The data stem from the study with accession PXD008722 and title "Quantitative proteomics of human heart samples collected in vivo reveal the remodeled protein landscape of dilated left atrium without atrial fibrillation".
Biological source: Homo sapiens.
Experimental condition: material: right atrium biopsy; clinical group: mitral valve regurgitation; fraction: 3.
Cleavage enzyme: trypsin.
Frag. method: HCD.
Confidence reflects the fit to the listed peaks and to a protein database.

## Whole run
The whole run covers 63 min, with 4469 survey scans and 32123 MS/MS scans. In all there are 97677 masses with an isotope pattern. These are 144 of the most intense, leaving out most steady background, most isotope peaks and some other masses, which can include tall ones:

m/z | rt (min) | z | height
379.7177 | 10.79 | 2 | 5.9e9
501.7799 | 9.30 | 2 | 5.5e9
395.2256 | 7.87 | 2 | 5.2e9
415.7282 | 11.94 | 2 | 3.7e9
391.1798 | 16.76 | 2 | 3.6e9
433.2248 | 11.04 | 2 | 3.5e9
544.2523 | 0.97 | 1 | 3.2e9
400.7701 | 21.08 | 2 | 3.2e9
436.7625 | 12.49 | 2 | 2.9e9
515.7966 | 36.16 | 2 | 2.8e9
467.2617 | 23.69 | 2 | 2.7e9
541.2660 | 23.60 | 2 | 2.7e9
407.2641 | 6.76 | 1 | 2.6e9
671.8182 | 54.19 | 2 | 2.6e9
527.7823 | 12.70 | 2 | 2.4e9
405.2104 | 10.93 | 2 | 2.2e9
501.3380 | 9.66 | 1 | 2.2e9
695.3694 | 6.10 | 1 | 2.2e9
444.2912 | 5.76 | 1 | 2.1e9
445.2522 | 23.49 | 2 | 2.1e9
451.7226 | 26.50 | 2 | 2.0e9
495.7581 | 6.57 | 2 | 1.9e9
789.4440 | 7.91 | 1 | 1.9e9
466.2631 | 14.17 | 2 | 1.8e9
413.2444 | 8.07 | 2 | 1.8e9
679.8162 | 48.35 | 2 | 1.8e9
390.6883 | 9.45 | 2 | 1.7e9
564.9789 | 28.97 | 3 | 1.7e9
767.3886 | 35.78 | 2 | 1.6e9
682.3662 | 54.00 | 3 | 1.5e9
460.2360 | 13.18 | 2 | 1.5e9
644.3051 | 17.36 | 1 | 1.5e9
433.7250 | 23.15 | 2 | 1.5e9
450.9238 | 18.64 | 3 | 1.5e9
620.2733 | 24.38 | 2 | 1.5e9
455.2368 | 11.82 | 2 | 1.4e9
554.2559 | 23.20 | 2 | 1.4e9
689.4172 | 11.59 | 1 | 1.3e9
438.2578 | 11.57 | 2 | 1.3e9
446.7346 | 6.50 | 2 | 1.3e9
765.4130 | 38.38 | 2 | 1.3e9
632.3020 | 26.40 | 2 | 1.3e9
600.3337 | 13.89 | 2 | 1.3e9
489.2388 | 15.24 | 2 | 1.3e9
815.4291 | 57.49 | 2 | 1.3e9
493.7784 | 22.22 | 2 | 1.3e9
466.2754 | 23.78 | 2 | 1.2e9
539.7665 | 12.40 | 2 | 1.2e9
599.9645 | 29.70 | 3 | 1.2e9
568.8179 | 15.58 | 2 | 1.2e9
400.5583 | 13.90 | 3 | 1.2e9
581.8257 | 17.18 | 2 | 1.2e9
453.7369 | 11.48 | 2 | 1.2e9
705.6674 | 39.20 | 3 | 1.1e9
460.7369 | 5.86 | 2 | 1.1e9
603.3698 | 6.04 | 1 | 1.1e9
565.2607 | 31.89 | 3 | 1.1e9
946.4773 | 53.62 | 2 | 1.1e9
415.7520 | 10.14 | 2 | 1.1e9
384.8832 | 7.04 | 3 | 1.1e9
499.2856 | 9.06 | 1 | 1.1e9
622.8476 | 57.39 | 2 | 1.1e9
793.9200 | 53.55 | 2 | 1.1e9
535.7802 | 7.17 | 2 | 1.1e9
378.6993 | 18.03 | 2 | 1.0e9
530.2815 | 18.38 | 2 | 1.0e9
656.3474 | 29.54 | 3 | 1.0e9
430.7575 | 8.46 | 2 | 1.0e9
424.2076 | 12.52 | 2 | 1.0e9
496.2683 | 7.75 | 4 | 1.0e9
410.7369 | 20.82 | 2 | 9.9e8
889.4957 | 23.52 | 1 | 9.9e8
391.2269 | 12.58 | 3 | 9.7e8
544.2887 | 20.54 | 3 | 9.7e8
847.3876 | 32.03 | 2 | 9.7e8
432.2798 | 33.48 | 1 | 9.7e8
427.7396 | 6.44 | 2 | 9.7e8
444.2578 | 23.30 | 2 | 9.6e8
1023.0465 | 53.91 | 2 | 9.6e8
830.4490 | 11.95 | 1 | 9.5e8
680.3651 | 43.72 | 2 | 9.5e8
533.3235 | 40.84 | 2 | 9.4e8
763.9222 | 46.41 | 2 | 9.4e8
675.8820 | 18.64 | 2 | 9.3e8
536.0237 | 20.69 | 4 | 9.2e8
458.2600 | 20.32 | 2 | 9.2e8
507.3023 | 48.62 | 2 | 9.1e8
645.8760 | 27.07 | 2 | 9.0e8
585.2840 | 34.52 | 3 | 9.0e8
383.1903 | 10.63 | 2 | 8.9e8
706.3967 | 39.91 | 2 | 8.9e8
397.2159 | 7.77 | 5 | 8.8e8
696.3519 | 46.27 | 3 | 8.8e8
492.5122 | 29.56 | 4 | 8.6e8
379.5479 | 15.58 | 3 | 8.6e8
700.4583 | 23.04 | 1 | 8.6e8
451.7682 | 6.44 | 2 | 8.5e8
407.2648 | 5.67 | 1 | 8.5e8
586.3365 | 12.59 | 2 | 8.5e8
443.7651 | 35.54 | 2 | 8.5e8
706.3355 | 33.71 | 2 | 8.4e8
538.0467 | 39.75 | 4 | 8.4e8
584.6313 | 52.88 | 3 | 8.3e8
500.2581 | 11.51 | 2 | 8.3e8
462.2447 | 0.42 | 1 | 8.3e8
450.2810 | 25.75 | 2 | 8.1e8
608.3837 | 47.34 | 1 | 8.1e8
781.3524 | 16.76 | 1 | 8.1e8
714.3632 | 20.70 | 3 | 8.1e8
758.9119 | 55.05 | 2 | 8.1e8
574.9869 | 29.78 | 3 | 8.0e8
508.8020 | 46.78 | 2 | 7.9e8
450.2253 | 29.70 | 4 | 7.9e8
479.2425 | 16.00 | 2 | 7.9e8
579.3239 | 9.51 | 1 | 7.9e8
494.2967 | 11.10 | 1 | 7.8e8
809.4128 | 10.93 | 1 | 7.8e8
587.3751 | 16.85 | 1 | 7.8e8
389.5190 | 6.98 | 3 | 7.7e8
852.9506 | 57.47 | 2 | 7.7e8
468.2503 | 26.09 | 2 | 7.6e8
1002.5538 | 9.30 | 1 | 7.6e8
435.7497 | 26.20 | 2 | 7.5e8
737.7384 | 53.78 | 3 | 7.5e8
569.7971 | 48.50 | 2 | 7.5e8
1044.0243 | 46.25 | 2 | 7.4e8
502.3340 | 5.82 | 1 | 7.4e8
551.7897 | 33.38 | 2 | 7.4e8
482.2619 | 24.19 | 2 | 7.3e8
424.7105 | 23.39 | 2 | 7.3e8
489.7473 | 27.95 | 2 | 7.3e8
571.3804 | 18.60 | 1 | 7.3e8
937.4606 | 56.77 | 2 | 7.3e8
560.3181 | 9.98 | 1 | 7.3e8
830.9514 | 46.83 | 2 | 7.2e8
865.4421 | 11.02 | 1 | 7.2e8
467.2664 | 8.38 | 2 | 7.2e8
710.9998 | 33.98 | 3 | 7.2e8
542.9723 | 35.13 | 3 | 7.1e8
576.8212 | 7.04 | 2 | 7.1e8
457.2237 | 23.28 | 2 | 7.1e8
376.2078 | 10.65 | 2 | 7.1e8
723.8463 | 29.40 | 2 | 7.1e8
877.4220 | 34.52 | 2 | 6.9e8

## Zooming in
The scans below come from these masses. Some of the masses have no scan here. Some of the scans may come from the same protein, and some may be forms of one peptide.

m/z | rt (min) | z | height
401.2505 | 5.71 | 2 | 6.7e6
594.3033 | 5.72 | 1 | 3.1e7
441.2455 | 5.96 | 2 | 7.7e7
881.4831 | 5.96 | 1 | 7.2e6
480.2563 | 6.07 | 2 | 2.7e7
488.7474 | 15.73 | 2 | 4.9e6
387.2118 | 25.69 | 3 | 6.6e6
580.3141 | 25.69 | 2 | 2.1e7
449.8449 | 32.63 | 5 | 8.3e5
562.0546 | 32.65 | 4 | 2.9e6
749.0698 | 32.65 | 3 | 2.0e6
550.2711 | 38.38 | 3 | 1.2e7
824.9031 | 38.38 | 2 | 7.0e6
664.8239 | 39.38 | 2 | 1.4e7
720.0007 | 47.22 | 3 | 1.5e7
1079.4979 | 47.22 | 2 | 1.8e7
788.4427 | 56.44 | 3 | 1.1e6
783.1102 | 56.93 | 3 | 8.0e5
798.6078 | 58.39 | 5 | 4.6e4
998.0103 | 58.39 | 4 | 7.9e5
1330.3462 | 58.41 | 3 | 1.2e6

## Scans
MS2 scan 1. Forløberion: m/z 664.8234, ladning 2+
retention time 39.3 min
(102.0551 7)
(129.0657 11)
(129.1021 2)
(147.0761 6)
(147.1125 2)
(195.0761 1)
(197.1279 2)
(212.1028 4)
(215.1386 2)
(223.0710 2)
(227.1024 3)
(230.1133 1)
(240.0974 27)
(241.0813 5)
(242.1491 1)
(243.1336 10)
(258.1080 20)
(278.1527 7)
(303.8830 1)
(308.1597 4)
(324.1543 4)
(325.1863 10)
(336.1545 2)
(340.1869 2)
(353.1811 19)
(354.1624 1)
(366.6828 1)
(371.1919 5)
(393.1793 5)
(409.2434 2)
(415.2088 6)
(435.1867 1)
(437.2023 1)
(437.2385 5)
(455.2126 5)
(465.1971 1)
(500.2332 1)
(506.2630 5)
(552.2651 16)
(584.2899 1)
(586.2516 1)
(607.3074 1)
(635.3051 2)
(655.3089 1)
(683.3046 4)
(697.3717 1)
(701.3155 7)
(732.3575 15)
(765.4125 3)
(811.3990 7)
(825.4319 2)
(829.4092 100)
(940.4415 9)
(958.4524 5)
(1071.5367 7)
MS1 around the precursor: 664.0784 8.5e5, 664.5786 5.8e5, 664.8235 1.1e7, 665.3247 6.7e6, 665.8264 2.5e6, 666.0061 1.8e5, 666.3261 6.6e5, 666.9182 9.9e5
Best hit: EQLEPPEIDMK
Reliability: 99%
From: Titin (TTN, Q8WZ42)
Marked peaks:
(102.0551 7) a1
(129.0657 11) ?
(129.1021 2) y1-H2O
(147.0761 6) ?
(147.1125 2) y1
(195.0761 1) ?
(197.1279 2) ?
(212.1028 4) ?
(215.1386 2) internal LE-CO
(223.0710 2) ?
(227.1024 3) internal EP
(230.1133 1) a2
(240.0974 27) b2-H2O
(241.0813 5) b2-NH3
(242.1491 1) internal QL
(243.1336 10) internal LE
(258.1080 20) b2
(278.1527 7) y2
(303.8830 1) ?
(308.1597 4) ?
(324.1543 4) internal EPP
(325.1863 10) ?
(336.1545 2) ?
(340.1869 2) internal LEP
(353.1811 19) b3-H2O
(354.1624 1) b3-NH3
(366.6828 1) y6 2+
(371.1919 5) b3
(393.1793 5) y3
(409.2434 2) ?
(415.2088 6) y7 2+
(435.1867 1) ?
(437.2023 1) ?
(437.2385 5) internal LEPP
(455.2126 5) internal PEID
(465.1971 1) ?
(500.2332 1) b4
(506.2630 5) y4
(552.2651 16) internal PPEID
(584.2899 1) ?
(586.2516 1) internal PEIDM
(607.3074 1) ?
(635.3051 2) y5
(655.3089 1) ?
(683.3046 4) internal PPEIDM
(697.3717 1) ?
(701.3155 7) ?
(732.3575 15) y6
(765.4125 3) ?
(811.3990 7) y7-H2O
(825.4319 2) ?
(829.4092 100) y7
(940.4415 9) y8-H2O
(958.4524 5) y8
(1071.5367 7) y9

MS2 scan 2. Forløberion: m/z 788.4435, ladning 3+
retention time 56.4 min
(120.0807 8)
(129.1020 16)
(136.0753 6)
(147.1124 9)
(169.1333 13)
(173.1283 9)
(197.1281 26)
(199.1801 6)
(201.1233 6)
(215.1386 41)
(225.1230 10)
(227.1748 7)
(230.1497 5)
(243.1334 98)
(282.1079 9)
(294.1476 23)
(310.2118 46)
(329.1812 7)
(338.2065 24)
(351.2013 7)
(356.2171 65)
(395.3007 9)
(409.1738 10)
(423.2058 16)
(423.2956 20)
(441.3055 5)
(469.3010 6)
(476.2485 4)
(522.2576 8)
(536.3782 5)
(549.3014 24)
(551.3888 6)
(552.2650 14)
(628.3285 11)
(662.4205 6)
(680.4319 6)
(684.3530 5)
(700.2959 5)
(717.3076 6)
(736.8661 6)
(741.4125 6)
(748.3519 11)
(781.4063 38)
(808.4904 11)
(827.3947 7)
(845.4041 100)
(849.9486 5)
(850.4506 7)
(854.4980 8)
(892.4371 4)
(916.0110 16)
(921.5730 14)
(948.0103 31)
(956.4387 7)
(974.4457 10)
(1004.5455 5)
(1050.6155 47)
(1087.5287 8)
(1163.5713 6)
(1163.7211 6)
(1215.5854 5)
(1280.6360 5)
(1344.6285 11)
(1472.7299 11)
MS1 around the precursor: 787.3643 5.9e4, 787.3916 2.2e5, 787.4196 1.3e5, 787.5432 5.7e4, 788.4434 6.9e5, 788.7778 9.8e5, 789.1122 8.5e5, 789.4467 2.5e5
Best hit: ELLLPVLIKEQLEPPEIDM[Oxidation]K
Reliability: 99%
From: Titin (TTN, Q8WZ42)
Marked peaks:
(120.0807 8) ?
(129.1020 16) y1-H2O
(136.0753 6) ?
(147.1124 9) y1
(169.1333 13) internal PV-CO
(173.1283 9) ?
(197.1281 26) internal PV
(199.1801 6) internal LL-CO
(201.1233 6) ?
(215.1386 41) a2
(225.1230 10) b2-H2O
(227.1748 7) internal LL
(230.1497 5) y2-CH4SO
(243.1334 98) b2
(282.1079 9) ?
(294.1476 23) y2
(310.2118 46) internal LPV
(329.1812 7) ?
(338.2065 24) b3-H2O
(351.2013 7) ?
(356.2171 65) b3
(395.3007 9) ?
(409.1738 10) y3
(423.2058 16) y7 2+
(423.2956 20) internal LLPV
(441.3055 5) a4
(469.3010 6) b4
(476.2485 4) ?
(522.2576 8) y4
(536.3782 5) ?
(549.3014 24) ?
(551.3888 6) internal PVLIK
(552.2650 14) internal PPEID
(628.3285 11) ?
(662.4205 6) ?
(680.4319 6) internal PVLIKE
(684.3530 5) y6-CH4SO
(700.2959 5) ?
(717.3076 6) ?
(736.8661 6) y12 2+
(741.4125 6) ?
(748.3519 11) y6
(781.4063 38) y7-CH4SO
(808.4904 11) b14 2+
(827.3947 7) y7-H2O
(845.4041 100) y7
(849.9486 5) y14 2+
(850.4506 7) y14 2+ isotope
(854.4980 8) ?
(892.4371 4) ?
(916.0110 16) y16-CH4SO 2+
(921.5730 14) ?
(948.0103 31) y16 2+
(956.4387 7) y8-H2O
(974.4457 10) y8
(1004.5455 5) y17 2+
(1050.6155 47) ?
(1087.5287 8) y9
(1163.5713 6) ?
(1163.7211 6) ?
(1215.5854 5) y10
(1280.6360 5) y11-CH4SO
(1344.6285 11) y11
(1472.7299 11) y12

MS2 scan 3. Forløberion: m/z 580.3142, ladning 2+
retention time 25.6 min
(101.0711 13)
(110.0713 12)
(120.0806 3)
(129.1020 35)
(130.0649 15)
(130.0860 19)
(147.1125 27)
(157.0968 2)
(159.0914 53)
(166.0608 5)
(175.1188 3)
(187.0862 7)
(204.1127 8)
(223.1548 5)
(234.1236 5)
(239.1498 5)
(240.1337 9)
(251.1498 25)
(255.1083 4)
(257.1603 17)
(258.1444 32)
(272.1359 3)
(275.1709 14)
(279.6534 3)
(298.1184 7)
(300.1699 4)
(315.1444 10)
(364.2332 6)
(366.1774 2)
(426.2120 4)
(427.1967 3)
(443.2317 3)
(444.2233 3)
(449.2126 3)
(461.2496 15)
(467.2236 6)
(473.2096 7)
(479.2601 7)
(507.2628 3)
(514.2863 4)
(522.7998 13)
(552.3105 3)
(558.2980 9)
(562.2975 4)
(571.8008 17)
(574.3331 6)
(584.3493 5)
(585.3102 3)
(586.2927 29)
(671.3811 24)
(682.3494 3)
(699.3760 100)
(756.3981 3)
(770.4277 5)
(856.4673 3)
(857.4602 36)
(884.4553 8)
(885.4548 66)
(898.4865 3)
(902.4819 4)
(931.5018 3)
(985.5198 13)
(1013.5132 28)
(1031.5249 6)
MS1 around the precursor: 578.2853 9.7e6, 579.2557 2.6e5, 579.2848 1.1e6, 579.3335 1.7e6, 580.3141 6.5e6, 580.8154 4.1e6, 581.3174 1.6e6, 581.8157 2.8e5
Best hit: DRNSILWQK
Reliability: 99%
From: Titin (TTN, Q8WZ42)
Marked peaks:
(101.0711 13) imm Q
(110.0713 12) ?
(120.0806 3) ?
(129.1020 35) y1-H2O
(130.0649 15) ?
(130.0860 19) y1-NH3
(147.1125 27) y1
(157.0968 2) ?
(159.0914 53) imm W
(166.0608 5) ?
(175.1188 3) ?
(187.0862 7) ?
(204.1127 8) ?
(223.1548 5) ?
(234.1236 5) ?
(239.1498 5) ?
(240.1337 9) ?
(251.1498 25) ?
(255.1083 4) b2-NH3
(257.1603 17) y2-H2O
(258.1444 32) y2-NH3
(272.1359 3) b2
(275.1709 14) y2
(279.6534 3) ?
(298.1184 7) ?
(300.1699 4) internal LW
(315.1444 10) internal WQ
(364.2332 6) ?
(366.1774 2) ?
(426.2120 4) ?
(427.1967 3) ?
(443.2317 3) b7 2+
(444.2233 3) y3-NH3
(449.2126 3) ?
(461.2496 15) y3
(467.2236 6) ?
(473.2096 7) b4
(479.2601 7) ?
(507.2628 3) b8 2+
(514.2863 4) y8-NH3 2+
(522.7998 13) y8 2+
(552.3105 3) ?
(558.2980 9) a5
(562.2975 4) ?
(571.8008 17) parent-NH3 2+
(574.3331 6) y4
(584.3493 5) ?
(585.3102 3) ?
(586.2927 29) b5
(671.3811 24) a6
(682.3494 3) b6-NH3
(699.3760 100) b6
(756.3981 3) ?
(770.4277 5) ?
(856.4673 3) ?
(857.4602 36) a7
(884.4553 8) ?
(885.4548 66) b7
(898.4865 3) ?
(902.4819 4) ?
(931.5018 3) ?
(985.5198 13) a8
(1013.5132 28) b8
(1031.5249 6) ?

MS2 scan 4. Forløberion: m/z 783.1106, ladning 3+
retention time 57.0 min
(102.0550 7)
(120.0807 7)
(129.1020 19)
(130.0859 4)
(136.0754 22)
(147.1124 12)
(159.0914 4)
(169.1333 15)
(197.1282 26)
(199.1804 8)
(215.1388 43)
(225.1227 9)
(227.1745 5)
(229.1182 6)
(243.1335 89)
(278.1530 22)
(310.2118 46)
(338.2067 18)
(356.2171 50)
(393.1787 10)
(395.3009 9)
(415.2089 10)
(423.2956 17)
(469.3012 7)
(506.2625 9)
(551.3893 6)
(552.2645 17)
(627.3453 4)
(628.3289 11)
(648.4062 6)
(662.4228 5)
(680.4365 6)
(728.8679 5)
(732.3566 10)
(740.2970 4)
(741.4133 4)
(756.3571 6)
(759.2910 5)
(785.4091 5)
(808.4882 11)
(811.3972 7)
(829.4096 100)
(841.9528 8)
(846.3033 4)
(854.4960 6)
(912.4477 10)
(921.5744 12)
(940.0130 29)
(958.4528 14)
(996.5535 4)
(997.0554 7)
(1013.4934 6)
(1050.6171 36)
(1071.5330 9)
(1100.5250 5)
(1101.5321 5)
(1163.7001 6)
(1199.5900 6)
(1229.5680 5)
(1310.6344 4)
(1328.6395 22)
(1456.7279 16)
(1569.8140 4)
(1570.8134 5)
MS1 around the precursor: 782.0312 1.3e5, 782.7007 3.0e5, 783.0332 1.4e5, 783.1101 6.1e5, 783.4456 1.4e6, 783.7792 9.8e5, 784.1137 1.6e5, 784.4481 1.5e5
Against scan 2, the neutral mass is about 16.00 Da lighter. Shared peaks include that scan's b2, b3, b4, b14 2+ and y1. Shifted by that mass: that scan's y2 to 278.1530, y3 to 393.1787, y4 to 506.2625, y6 to 732.3566, y7 to 829.4096.
Best hit: ELLLPVLIKEQLEPPEIDMK
Reliability: 99%
From: Titin (TTN, Q8WZ42)
Marked peaks:
(102.0550 7) a1
(120.0807 7) ?
(129.1020 19) y1-H2O
(130.0859 4) y1-NH3
(136.0754 22) ?
(147.1124 12) y1
(159.0914 4) ?
(169.1333 15) internal PV-CO
(197.1282 26) internal PV
(199.1804 8) internal LL-CO
(215.1388 43) a2
(225.1227 9) b2-H2O
(227.1745 5) internal LL
(229.1182 6) internal ID
(243.1335 89) b2
(278.1530 22) y2
(310.2118 46) internal LPV
(338.2067 18) b3-H2O
(356.2171 50) b3
(393.1787 10) y3
(395.3009 9) ?
(415.2089 10) y7 2+
(423.2956 17) internal LLPV
(469.3012 7) b4
(506.2625 9) y4
(551.3893 6) internal PVLIK
(552.2645 17) internal PPEID
(627.3453 4) ?
(628.3289 11) ?
(648.4062 6) ?
(662.4228 5) ?
(680.4365 6) internal PVLIKE
(728.8679 5) y12 2+
(732.3566 10) y6
(740.2970 4) ?
(741.4133 4) ?
(756.3571 6) ?
(759.2910 5) ?
(785.4091 5) y13 2+
(808.4882 11) b14 2+
(811.3972 7) y7-H2O
(829.4096 100) y7
(841.9528 8) y14 2+
(846.3033 4) ?
(854.4960 6) ?
(912.4477 10) ?
(921.5744 12) ?
(940.0130 29) y16 2+
(958.4528 14) y8
(996.5535 4) y17 2+
(997.0554 7) y17 2+ isotope
(1013.4934 6) ?
(1050.6171 36) ?
(1071.5330 9) y9
(1100.5250 5) ?
(1101.5321 5) ?
(1163.7001 6) ?
(1199.5900 6) y10
(1229.5680 5) ?
(1310.6344 4) y11-H2O
(1328.6395 22) y11
(1456.7279 16) y12
(1569.8140 4) y13
(1570.8134 5) y13 isotope

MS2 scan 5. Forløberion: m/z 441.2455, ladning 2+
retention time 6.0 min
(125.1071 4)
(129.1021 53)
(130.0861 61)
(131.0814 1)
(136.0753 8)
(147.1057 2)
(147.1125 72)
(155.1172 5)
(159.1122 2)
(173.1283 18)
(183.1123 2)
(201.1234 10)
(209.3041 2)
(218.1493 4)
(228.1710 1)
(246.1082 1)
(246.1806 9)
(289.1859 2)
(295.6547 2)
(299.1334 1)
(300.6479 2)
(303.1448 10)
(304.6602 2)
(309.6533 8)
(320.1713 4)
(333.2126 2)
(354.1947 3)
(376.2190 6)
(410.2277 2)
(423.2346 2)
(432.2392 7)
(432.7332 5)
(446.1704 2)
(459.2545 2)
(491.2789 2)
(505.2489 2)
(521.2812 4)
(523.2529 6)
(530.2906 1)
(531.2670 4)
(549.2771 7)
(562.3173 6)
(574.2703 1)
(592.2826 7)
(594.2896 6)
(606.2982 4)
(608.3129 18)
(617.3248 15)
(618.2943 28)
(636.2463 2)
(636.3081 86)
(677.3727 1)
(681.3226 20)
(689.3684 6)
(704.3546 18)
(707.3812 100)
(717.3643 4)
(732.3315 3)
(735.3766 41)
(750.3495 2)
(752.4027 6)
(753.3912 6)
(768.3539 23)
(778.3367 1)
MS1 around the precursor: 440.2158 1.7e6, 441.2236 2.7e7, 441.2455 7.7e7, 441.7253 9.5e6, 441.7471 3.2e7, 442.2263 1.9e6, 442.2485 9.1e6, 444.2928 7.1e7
Best hit: YRAGTSVK
Reliability: 99%
From: Titin (TTN, Q8WZ42)
Marked peaks:
(125.1071 4) ?
(129.1021 53) y1-H2O
(130.0861 61) y1-NH3
(131.0814 1) ?
(136.0753 8) imm Y
(147.1057 2) ?
(147.1125 72) y1
(155.1172 5) ?
(159.1122 2) ?
(173.1283 18) ?
(183.1123 2) ?
(201.1234 10) ?
(209.3041 2) ?
(218.1493 4) ?
(228.1710 1) y2-H2O
(246.1082 1) internal GTS
(246.1806 9) y2
(289.1859 2) ?
(295.6547 2) ?
(299.1334 1) ?
(300.6479 2) ?
(303.1448 10) b2-NH3
(304.6602 2) ?
(309.6533 8) b6-H2O 2+
(320.1713 4) b2
(333.2126 2) y3
(354.1947 3) ?
(376.2190 6) ?
(410.2277 2) ?
(423.2346 2) ?
(432.2392 7) parent-H2O 2+
(432.7332 5) parent-NH3 2+
(446.1704 2) ?
(459.2545 2) ?
(491.2789 2) y5
(505.2489 2) ?
(521.2812 4) a5
(523.2529 6) ?
(530.2906 1) ?
(531.2670 4) b5-H2O
(549.2771 7) b5
(562.3173 6) y6
(574.2703 1) ?
(592.2826 7) ?
(594.2896 6) ?
(606.2982 4) ?
(608.3129 18) a6
(617.3248 15) ?
(618.2943 28) b6-H2O
(636.2463 2) ?
(636.3081 86) b6
(677.3727 1) ?
(681.3226 20) ?
(689.3684 6) ?
(704.3546 18) ?
(707.3812 100) a7
(717.3643 4) b7-H2O
(732.3315 3) ?
(735.3766 41) b7
(750.3495 2) ?
(752.4027 6) ?
(753.3912 6) ?
(768.3539 23) ?
(778.3367 1) ?
Probable co-eluting peptide: LSSAM[Oxidation]SAAK, 2+, precursor 441.22. Ions: b2 201.1234, y2 218.1493, y3 289.1859, y4 376.2190, y5 523.2529, y6 594.2896, y7 681.3226, y8 768.3539

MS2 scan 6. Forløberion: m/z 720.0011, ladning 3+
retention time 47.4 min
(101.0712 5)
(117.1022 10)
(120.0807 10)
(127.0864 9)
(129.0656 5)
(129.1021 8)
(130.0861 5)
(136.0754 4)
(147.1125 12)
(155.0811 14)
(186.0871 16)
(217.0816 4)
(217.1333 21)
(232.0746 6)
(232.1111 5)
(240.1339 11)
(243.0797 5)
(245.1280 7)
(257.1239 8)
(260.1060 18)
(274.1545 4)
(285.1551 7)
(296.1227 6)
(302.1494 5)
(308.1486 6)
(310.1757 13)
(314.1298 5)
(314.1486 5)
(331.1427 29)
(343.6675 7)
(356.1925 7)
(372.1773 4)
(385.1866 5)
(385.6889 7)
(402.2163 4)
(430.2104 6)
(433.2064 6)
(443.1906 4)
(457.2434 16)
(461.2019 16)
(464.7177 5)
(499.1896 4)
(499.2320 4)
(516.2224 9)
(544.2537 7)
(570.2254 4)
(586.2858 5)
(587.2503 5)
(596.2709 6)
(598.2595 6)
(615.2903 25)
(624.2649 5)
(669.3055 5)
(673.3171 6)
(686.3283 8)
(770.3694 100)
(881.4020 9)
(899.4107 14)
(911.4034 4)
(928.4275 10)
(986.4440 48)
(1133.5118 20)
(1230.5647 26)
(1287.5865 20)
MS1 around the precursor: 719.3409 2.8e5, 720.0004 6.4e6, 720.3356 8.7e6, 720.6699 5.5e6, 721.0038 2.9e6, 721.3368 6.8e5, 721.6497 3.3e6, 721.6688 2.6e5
Best hit: VC[Carbamidomethyl]AVNAAGQGPFSEPSEFYK
Reliability: 99%
From: Titin (TTN, Q8WZ42)
Marked peaks:
(101.0712 5) imm Q
(117.1022 10) ?
(120.0807 10) imm F
(127.0864 9) internal GP-CO
(129.0656 5) internal AG
(129.1021 8) y1-H2O
(130.0861 5) y1-NH3
(136.0754 4) imm Y
(147.1125 12) y1
(155.0811 14) internal GP
(186.0871 16) internal NA
(217.0816 4) internal SE
(217.1333 21) internal PF-CO
(232.0746 6) internal C[Carbamidomethyl]A
(232.1111 5) a2
(240.1339 11) ?
(243.0797 5) ?
(245.1280 7) internal PF
(257.1239 8) internal NAA
(260.1060 18) b2
(274.1545 4) ?
(285.1551 7) internal AVN
(296.1227 6) ?
(302.1494 5) internal GPF
(308.1486 6) ?
(310.1757 13) y2
(314.1298 5) ?
(314.1486 5) ?
(331.1427 29) b3
(343.6675 7) ?
(356.1925 7) internal AVNA
(372.1773 4) ?
(385.1866 5) ?
(385.6889 7) y6 2+
(402.2163 4) a4
(430.2104 6) b4
(433.2064 6) ?
(443.1906 4) ?
(457.2434 16) y3
(461.2019 16) internal PFSE
(464.7177 5) ?
(499.1896 4) ?
(499.2320 4) ?
(516.2224 9) ?
(544.2537 7) b5
(570.2254 4) ?
(586.2858 5) y4
(587.2503 5) ?
(596.2709 6) ?
(598.2595 6) b6-NH3
(615.2903 25) b6
(624.2649 5) internal PSEFY
(669.3055 5) b7-NH3
(673.3171 6) y5
(686.3283 8) b7
(770.3694 100) y6
(881.4020 9) y7-H2O
(899.4107 14) y7
(911.4034 4) b10-NH3
(928.4275 10) b10
(986.4440 48) y8
(1133.5118 20) y9
(1230.5647 26) y10
(1287.5865 20) y11

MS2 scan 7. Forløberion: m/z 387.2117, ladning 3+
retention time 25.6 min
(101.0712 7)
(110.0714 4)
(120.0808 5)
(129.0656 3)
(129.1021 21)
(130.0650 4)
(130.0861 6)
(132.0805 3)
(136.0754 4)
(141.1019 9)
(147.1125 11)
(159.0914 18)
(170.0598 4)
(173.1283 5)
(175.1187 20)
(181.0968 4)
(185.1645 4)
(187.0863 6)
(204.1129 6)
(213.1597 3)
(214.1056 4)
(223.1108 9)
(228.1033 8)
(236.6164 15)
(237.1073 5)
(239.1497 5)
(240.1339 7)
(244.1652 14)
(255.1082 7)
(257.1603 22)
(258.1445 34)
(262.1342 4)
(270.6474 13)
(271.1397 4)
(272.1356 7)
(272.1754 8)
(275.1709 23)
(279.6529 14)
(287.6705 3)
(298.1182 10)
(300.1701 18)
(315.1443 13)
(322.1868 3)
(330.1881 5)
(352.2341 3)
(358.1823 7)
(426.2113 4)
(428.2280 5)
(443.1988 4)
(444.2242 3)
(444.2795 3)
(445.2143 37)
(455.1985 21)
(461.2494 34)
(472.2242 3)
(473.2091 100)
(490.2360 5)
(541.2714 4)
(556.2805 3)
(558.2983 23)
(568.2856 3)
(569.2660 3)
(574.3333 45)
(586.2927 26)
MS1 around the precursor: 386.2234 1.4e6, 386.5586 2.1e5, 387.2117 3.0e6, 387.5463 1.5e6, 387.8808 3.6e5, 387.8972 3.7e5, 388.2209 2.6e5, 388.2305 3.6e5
The same neutral mass as scan 3, at another charge and at about the same time. The peaks in common include that scan's b2, b4, b5, y1, y2, y3 and y4.
Best hit: DRNSILWQK
Reliability: 99%
From: Titin (TTN, Q8WZ42)
Marked peaks:
(101.0712 7) imm Q
(110.0714 4) ?
(120.0808 5) ?
(129.0656 3) ?
(129.1021 21) y1-H2O
(130.0650 4) ?
(130.0861 6) y1-NH3
(132.0805 3) ?
(136.0754 4) ?
(141.1019 9) ?
(147.1125 11) y1
(159.0914 18) imm W
(170.0598 4) ?
(173.1283 5) ?
(175.1187 20) ?
(181.0968 4) ?
(185.1645 4) ?
(187.0863 6) ?
(204.1129 6) ?
(213.1597 3) ?
(214.1056 4) ?
(223.1108 9) ?
(228.1033 8) b4-H2O 2+
(236.6164 15) ?
(237.1073 5) b4 2+
(239.1497 5) ?
(240.1339 7) ?
(244.1652 14) ?
(255.1082 7) b2-NH3
(257.1603 22) y2-H2O
(258.1445 34) y2-NH3
(262.1342 4) ?
(270.6474 13) ?
(271.1397 4) ?
(272.1356 7) b2
(272.1754 8) internal LW-CO
(275.1709 23) y2
(279.6529 14) ?
(287.6705 3) y4 2+
(298.1182 10) ?
(300.1701 18) internal LW
(315.1443 13) internal WQ
(322.1868 3) ?
(330.1881 5) ?
(352.2341 3) ?
(358.1823 7) a3
(426.2113 4) ?
(428.2280 5) internal LWQ
(443.1988 4) ?
(444.2242 3) y3-NH3
(444.2795 3) ?
(445.2143 37) a4
(455.1985 21) b4-H2O
(461.2494 34) y3
(472.2242 3) ?
(473.2091 100) b4
(490.2360 5) ?
(541.2714 4) ?
(556.2805 3) ?
(558.2983 23) a5
(568.2856 3) b5-H2O
(569.2660 3) b5-NH3
(574.3333 45) y4
(586.2927 26) b5

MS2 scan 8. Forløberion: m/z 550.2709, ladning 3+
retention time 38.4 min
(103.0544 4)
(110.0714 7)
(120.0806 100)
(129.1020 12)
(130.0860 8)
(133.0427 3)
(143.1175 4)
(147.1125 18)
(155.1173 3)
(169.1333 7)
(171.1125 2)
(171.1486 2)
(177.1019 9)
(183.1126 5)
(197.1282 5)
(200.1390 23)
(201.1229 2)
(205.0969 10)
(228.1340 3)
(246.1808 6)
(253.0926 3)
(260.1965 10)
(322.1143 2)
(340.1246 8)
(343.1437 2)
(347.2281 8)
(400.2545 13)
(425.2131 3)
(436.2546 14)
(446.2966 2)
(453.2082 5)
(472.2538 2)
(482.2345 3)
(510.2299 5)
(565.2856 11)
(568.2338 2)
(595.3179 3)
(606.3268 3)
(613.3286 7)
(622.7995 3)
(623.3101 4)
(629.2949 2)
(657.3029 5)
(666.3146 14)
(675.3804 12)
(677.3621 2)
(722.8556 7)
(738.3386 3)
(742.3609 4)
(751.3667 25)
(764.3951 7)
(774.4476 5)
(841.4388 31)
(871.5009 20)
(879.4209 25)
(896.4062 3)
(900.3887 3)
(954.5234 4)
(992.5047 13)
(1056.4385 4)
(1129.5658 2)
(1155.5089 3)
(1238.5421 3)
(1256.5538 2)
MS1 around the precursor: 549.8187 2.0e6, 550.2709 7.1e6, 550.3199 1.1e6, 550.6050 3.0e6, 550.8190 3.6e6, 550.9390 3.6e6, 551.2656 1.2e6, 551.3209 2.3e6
Best hit: FGISDHIDSAC[Carbamidomethyl]VTVK
Reliability: 99%
From: Titin (TTN, Q8WZ42)
Marked peaks:
(103.0544 4) ?
(110.0714 7) imm H
(120.0806 100) imm F
(129.1020 12) y1-H2O
(130.0860 8) y1-NH3
(133.0427 3) imm C(cam)
(143.1175 4) internal GI-CO
(147.1125 18) y1
(155.1173 3) ?
(169.1333 7) ?
(171.1125 2) internal GI
(171.1486 2) ?
(177.1019 9) a2
(183.1126 5) internal IS-H2O
(197.1282 5) ?
(200.1390 23) ?
(201.1229 2) internal IS
(205.0969 10) b2
(228.1340 3) ?
(246.1808 6) y2
(253.0926 3) internal DH
(260.1965 10) ?
(322.1143 2) internal SDH-H2O
(340.1246 8) internal SDH
(343.1437 2) ?
(347.2281 8) y3
(400.2545 13) ?
(425.2131 3) ?
(436.2546 14) ?
(446.2966 2) y4
(453.2082 5) internal ISDH
(472.2538 2) ?
(482.2345 3) ?
(510.2299 5) ?
(565.2856 11) y10 2+
(568.2338 2) ?
(595.3179 3) ?
(606.3268 3) y5
(613.3286 7) ?
(622.7995 3) y11 2+
(623.3101 4) ?
(629.2949 2) ?
(657.3029 5) b6
(666.3146 14) y12 2+
(675.3804 12) ?
(677.3621 2) y6
(722.8556 7) y13 2+
(738.3386 3) ?
(742.3609 4) y14-H2O 2+
(751.3667 25) y14 2+
(764.3951 7) y7
(774.4476 5) ?
(841.4388 31) ?
(871.5009 20) ?
(879.4209 25) y8
(896.4062 3) ?
(900.3887 3) ?
(954.5234 4) ?
(992.5047 13) y9
(1056.4385 4) ?
(1129.5658 2) y10
(1155.5089 3) ?
(1238.5421 3) ?
(1256.5538 2) ?
Probable co-eluting peptide: NLPVFQPGVK, 2+, precursor 549.82. Ions: b2 228.1340, y4 400.2545, y6 675.3804, y7 774.4476, y8 871.5009

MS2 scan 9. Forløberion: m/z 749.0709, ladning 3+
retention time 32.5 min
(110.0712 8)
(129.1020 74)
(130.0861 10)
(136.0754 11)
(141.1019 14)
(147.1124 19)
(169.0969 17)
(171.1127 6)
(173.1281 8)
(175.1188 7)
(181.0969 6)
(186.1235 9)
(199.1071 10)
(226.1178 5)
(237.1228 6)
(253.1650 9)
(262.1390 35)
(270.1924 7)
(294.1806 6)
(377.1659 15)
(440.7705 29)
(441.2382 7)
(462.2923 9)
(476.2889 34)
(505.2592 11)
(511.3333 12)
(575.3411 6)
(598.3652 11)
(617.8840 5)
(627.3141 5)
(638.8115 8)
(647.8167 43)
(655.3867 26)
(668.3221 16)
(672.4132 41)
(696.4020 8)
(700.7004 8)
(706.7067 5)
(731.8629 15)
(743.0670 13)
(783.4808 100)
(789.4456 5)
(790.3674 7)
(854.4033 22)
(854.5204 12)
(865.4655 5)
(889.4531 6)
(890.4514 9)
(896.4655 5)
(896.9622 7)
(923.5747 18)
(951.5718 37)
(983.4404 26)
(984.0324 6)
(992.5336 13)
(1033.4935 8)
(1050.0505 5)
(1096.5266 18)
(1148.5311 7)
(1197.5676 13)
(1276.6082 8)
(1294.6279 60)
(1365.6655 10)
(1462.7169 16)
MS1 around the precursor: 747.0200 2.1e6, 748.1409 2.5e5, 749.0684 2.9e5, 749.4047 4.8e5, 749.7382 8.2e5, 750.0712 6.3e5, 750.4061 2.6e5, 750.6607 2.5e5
Best hit: LRAGISGKPAPTIEWYKDDK
Reliability: 99%
From: Titin (TTN, Q8WZ42)
Marked peaks:
(110.0712 8) ?
(129.1020 74) y1-H2O
(130.0861 10) y1-NH3
(136.0754 11) imm Y
(141.1019 14) internal PA-CO
(147.1124 19) y1
(169.0969 17) internal PA
(171.1127 6) internal GI
(173.1281 8) ?
(175.1188 7) ?
(181.0969 6) internal PT-H2O
(186.1235 9) internal GK
(199.1071 10) internal PT
(226.1178 5) ?
(237.1228 6) ?
(253.1650 9) b2-NH3
(262.1390 35) y2
(270.1924 7) b2
(294.1806 6) ?
(377.1659 15) y3
(440.7705 29) b9 2+
(441.2382 7) ?
(462.2923 9) ?
(476.2889 34) b10 2+
(505.2592 11) y4
(511.3333 12) b5
(575.3411 6) b12 2+
(598.3652 11) b6
(617.8840 5) ?
(627.3141 5) internal PTIEW
(638.8115 8) y10-H2O 2+
(647.8167 43) y10 2+
(655.3867 26) b7
(668.3221 16) y5
(672.4132 41) ?
(696.4020 8) b14 2+
(700.7004 8) ?
(706.7067 5) ?
(731.8629 15) y12 2+
(743.0670 13) parent-H2O 3+
(783.4808 100) b8
(789.4456 5) b15 2+
(790.3674 7) ?
(854.4033 22) y6
(854.5204 12) ?
(865.4655 5) ?
(889.4531 6) ?
(890.4514 9) ?
(896.4655 5) ?
(896.9622 7) ?
(923.5747 18) a10
(951.5718 37) b10
(983.4404 26) y7
(984.0324 6) ?
(992.5336 13) b18 2+
(1033.4935 8) ?
(1050.0505 5) b19 2+
(1096.5266 18) y8
(1148.5311 7) ?
(1197.5676 13) y9
(1276.6082 8) y10-H2O
(1294.6279 60) y10
(1365.6655 10) y11
(1462.7169 16) y12

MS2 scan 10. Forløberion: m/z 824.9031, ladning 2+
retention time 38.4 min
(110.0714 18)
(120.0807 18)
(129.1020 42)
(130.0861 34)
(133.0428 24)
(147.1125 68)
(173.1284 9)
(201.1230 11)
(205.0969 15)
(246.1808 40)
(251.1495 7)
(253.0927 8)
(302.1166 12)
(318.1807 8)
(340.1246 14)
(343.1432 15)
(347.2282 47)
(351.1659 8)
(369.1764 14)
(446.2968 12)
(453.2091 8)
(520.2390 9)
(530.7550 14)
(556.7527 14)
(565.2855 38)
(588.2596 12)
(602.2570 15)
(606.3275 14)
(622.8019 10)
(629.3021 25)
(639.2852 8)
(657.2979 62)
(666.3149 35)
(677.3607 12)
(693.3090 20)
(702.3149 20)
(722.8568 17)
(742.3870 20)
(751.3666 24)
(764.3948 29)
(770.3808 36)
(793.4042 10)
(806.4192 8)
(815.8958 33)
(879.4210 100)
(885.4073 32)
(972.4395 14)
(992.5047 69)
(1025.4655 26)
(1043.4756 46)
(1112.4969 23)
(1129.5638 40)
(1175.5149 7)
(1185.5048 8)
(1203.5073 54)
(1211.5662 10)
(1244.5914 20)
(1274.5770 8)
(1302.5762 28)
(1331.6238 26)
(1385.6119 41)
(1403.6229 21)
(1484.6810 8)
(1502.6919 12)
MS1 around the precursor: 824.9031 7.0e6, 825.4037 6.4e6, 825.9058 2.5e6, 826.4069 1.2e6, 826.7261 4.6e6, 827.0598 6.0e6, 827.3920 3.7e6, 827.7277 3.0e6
The same neutral mass as scan 8, in a different charge state and at about the same time. The peaks in common include that scan's y8, y9, y10, y10 2+, y11 2+, y12 2+, y13 2+ and y14 2+.
Best hit: FGISDHIDSAC[Carbamidomethyl]VTVK
Reliability: 99%
From: Titin (TTN, Q8WZ42)
Marked peaks:
(110.0714 18) imm H
(120.0807 18) imm F
(129.1020 42) y1-H2O
(130.0861 34) y1-NH3
(133.0428 24) imm C(cam)
(147.1125 68) y1
(173.1284 9) internal IS-CO
(201.1230 11) internal IS
(205.0969 15) b2
(246.1808 40) y2
(251.1495 7) internal HI
(253.0927 8) internal DH
(302.1166 12) ?
(318.1807 8) b3
(340.1246 14) internal SDH
(343.1432 15) ?
(347.2282 47) y3
(351.1659 8) ?
(369.1764 14) ?
(446.2968 12) y4
(453.2091 8) internal ISDH
(520.2390 9) b5
(530.7550 14) ?
(556.7527 14) ?
(565.2855 38) y10 2+
(588.2596 12) ?
(602.2570 15) b11 2+
(606.3275 14) y5
(622.8019 10) y11 2+
(629.3021 25) a6
(639.2852 8) b6-H2O
(657.2979 62) b6
(666.3149 35) y12 2+
(677.3607 12) y6
(693.3090 20) b13-H2O 2+
(702.3149 20) b13 2+
(722.8568 17) y13 2+
(742.3870 20) a7
(751.3666 24) y14 2+
(764.3948 29) y7
(770.3808 36) b7
(793.4042 10) ?
(806.4192 8) ?
(815.8958 33) parent-H2O 2+
(879.4210 100) y8
(885.4073 32) b8
(972.4395 14) b9
(992.5047 69) y9
(1025.4655 26) b10-H2O
(1043.4756 46) b10
(1112.4969 23) ?
(1129.5638 40) y10
(1175.5149 7) a11
(1185.5048 8) b11-H2O
(1203.5073 54) b11
(1211.5662 10) ?
(1244.5914 20) y11
(1274.5770 8) a12
(1302.5762 28) b12
(1331.6238 26) y12
(1385.6119 41) b13-H2O
(1403.6229 21) b13
(1484.6810 8) b14-H2O
(1502.6919 12) b14

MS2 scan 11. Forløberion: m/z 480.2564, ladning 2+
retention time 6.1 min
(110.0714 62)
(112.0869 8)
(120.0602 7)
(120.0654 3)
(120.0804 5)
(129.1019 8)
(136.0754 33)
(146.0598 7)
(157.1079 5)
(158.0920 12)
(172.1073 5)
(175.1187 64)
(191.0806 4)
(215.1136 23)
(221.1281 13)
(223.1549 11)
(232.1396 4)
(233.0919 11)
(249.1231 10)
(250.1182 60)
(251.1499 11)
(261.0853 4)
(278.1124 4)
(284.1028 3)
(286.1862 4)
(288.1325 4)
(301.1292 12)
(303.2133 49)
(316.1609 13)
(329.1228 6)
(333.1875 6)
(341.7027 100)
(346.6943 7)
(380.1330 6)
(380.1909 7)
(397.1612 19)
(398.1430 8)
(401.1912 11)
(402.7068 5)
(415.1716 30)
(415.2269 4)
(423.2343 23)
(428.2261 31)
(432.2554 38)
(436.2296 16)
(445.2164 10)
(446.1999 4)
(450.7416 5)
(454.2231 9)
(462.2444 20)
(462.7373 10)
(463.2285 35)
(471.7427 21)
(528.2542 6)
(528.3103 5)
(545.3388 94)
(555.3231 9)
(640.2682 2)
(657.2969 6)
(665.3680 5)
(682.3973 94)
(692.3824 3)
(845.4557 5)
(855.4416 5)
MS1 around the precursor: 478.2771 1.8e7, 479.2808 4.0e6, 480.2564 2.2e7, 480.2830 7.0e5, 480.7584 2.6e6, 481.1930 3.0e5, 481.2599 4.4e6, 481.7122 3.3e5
Best hit: NYHIEKR
Reliability: 99%
From: Titin (TTN, Q8WZ42)
Marked peaks:
(110.0714 62) imm H
(112.0869 8) imm R-NH3
(120.0602 7) ?
(120.0654 3) ?
(120.0804 5) ?
(129.1019 8) ?
(136.0754 33) imm Y
(146.0598 7) ?
(157.1079 5) y1-H2O
(158.0920 12) y1-NH3
(172.1073 5) ?
(175.1187 64) y1
(191.0806 4) ?
(215.1136 23) ?
(221.1281 13) ?
(223.1549 11) internal HI-CO
(232.1396 4) ?
(233.0919 11) ?
(249.1231 10) ?
(250.1182 60) a2
(251.1499 11) internal HI
(261.0853 4) b2-NH3
(278.1124 4) b2
(284.1028 3) ?
(286.1862 4) y2-NH3
(288.1325 4) ?
(301.1292 12) internal YH
(303.2133 49) y2
(316.1609 13) ?
(329.1228 6) ?
(333.1875 6) y5-NH3 2+
(341.7027 100) y5 2+
(346.6943 7) ?
(380.1330 6) ?
(380.1909 7) internal HIE
(397.1612 19) b3-H2O
(398.1430 8) b3-NH3
(401.1912 11) ?
(402.7068 5) ?
(415.1716 30) b3
(415.2269 4) y3-NH3
(423.2343 23) y6 2+
(428.2261 31) ?
(432.2554 38) y3
(436.2296 16) ?
(445.2164 10) ?
(446.1999 4) ?
(450.7416 5) ?
(454.2231 9) ?
(462.2444 20) ?
(462.7373 10) ?
(463.2285 35) ?
(471.7427 21) parent-NH3 2+
(528.2542 6) b4
(528.3103 5) y4-NH3
(545.3388 94) y4
(555.3231 9) ?
(640.2682 2) b5-NH3
(657.2969 6) b5
(665.3680 5) y5-NH3
(682.3973 94) y5
(692.3824 3) ?
(845.4557 5) y6
(855.4416 5) ?

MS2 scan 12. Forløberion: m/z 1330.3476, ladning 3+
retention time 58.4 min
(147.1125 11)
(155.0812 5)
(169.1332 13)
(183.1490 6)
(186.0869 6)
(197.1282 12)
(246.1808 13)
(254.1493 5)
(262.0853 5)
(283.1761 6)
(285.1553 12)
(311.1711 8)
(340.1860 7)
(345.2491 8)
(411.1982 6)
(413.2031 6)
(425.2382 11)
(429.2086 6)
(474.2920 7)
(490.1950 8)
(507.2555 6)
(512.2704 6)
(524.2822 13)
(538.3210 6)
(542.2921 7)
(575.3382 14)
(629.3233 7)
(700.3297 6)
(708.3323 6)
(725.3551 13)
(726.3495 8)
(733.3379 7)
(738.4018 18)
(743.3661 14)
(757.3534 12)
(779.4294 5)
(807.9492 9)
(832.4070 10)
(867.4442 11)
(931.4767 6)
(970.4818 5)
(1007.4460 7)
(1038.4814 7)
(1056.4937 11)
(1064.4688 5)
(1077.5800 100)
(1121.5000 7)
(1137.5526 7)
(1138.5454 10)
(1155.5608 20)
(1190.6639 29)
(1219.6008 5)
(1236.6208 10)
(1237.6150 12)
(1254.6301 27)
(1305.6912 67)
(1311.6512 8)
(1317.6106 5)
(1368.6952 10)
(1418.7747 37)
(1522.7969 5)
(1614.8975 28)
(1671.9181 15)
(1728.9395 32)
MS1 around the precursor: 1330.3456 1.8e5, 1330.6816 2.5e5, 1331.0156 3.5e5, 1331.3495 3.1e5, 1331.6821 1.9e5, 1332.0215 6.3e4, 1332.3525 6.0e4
Best hit: NAVGSISNPSEVVGPITC[Carbamidomethyl]IDSYGGPVIDLPLEYTEVVK
Reliability: 90%
From: Titin (TTN, Q8WZ42)
Marked peaks:
(147.1125 11) y1
(155.0812 5) internal GP
(169.1332 13) internal PV-CO
(183.1490 6) ?
(186.0869 6) b2
(197.1282 12) internal PV
(246.1808 13) y2
(254.1493 5) internal VGP
(262.0853 5) internal TC[Carbamidomethyl]
(283.1761 6) ?
(285.1553 12) b3
(311.1711 8) internal GGPV
(340.1860 7) internal PLE
(345.2491 8) y3
(411.1982 6) b5-H2O
(413.2031 6) internal PSEV
(425.2382 11) internal PVID
(429.2086 6) b5
(474.2920 7) y4
(490.1950 8) internal TC[Carbamidomethyl]ID
(507.2555 6) ?
(512.2704 6) internal PSEVV
(524.2822 13) b6-H2O
(538.3210 6) internal PVIDL
(542.2921 7) b6
(575.3382 14) y5
(629.3233 7) b7
(700.3297 6) internal PITC[Carbamidomethyl]ID
(708.3323 6) ?
(725.3551 13) b8-H2O
(726.3495 8) ?
(733.3379 7) internal PLEYTE
(738.4018 18) y6
(743.3661 14) b8
(757.3534 12) ?
(779.4294 5) ?
(807.9492 9) y14 2+
(832.4070 10) ?
(867.4442 11) y7
(931.4767 6) ?
(970.4818 5) ?
(1007.4460 7) ?
(1038.4814 7) b11-H2O
(1056.4937 11) b11
(1064.4688 5) ?
(1077.5800 100) y9
(1121.5000 7) ?
(1137.5526 7) b12-H2O
(1138.5454 10) b12-NH3
(1155.5608 20) b12
(1190.6639 29) y10
(1219.6008 5) ?
(1236.6208 10) b13-H2O
(1237.6150 12) b13-H2O isotope
(1254.6301 27) b13
(1305.6912 67) y11
(1311.6512 8) b14
(1317.6106 5) ?
(1368.6952 10) ?
(1418.7747 37) y12
(1522.7969 5) ?
(1614.8975 28) y14
(1671.9181 15) y15
(1728.9395 32) y16

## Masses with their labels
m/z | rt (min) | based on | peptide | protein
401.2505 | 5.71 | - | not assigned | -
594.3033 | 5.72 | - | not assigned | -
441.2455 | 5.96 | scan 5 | YRAGTSVK | TTN
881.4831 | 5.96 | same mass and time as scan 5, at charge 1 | YRAGTSVK | TTN
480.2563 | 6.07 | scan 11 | NYHIEKR | TTN
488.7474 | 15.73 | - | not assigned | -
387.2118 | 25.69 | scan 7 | DRNSILWQK | TTN
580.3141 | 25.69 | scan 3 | DRNSILWQK | TTN
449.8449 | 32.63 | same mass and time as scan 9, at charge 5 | LRAGISGKPAPTIEWYKDDK | TTN
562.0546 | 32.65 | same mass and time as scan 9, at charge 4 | LRAGISGKPAPTIEWYKDDK | TTN
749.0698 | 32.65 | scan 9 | LRAGISGKPAPTIEWYKDDK | TTN
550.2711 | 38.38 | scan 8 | FGISDHIDSAC[Carbamidomethyl]VTVK | TTN
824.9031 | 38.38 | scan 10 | FGISDHIDSAC[Carbamidomethyl]VTVK | TTN
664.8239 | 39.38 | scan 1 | EQLEPPEIDMK | TTN
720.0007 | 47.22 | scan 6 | VC[Carbamidomethyl]AVNAAGQGPFSEPSEFYK | TTN
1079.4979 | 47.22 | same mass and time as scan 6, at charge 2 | VC[Carbamidomethyl]AVNAAGQGPFSEPSEFYK | TTN
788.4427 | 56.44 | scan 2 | ELLLPVLIKEQLEPPEIDM[Oxidation]K | TTN
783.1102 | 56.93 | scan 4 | ELLLPVLIKEQLEPPEIDMK | TTN
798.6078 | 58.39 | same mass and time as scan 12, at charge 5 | NAVGSISNPSEVVGPITC[Carbamidomethyl]IDSYGGPVIDLPLEYTEVVK | TTN
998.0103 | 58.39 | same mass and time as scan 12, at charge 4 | NAVGSISNPSEVVGPITC[Carbamidomethyl]IDSYGGPVIDLPLEYTEVVK | TTN
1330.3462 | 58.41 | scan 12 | NAVGSISNPSEVVGPITC[Carbamidomethyl]IDSYGGPVIDLPLEYTEVVK | TTN

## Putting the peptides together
- Scans 1, 2, 3, 4, 5, 6, 7, 8, 9, 10, 11 and 12: 9 peptides of Titin (TTN, Q8WZ42). These scans cover residues 27238-27244, 27387-27406, 27577-27591, 27637-27645, 27773-27838 and 28067-28086 of its 34350 residues.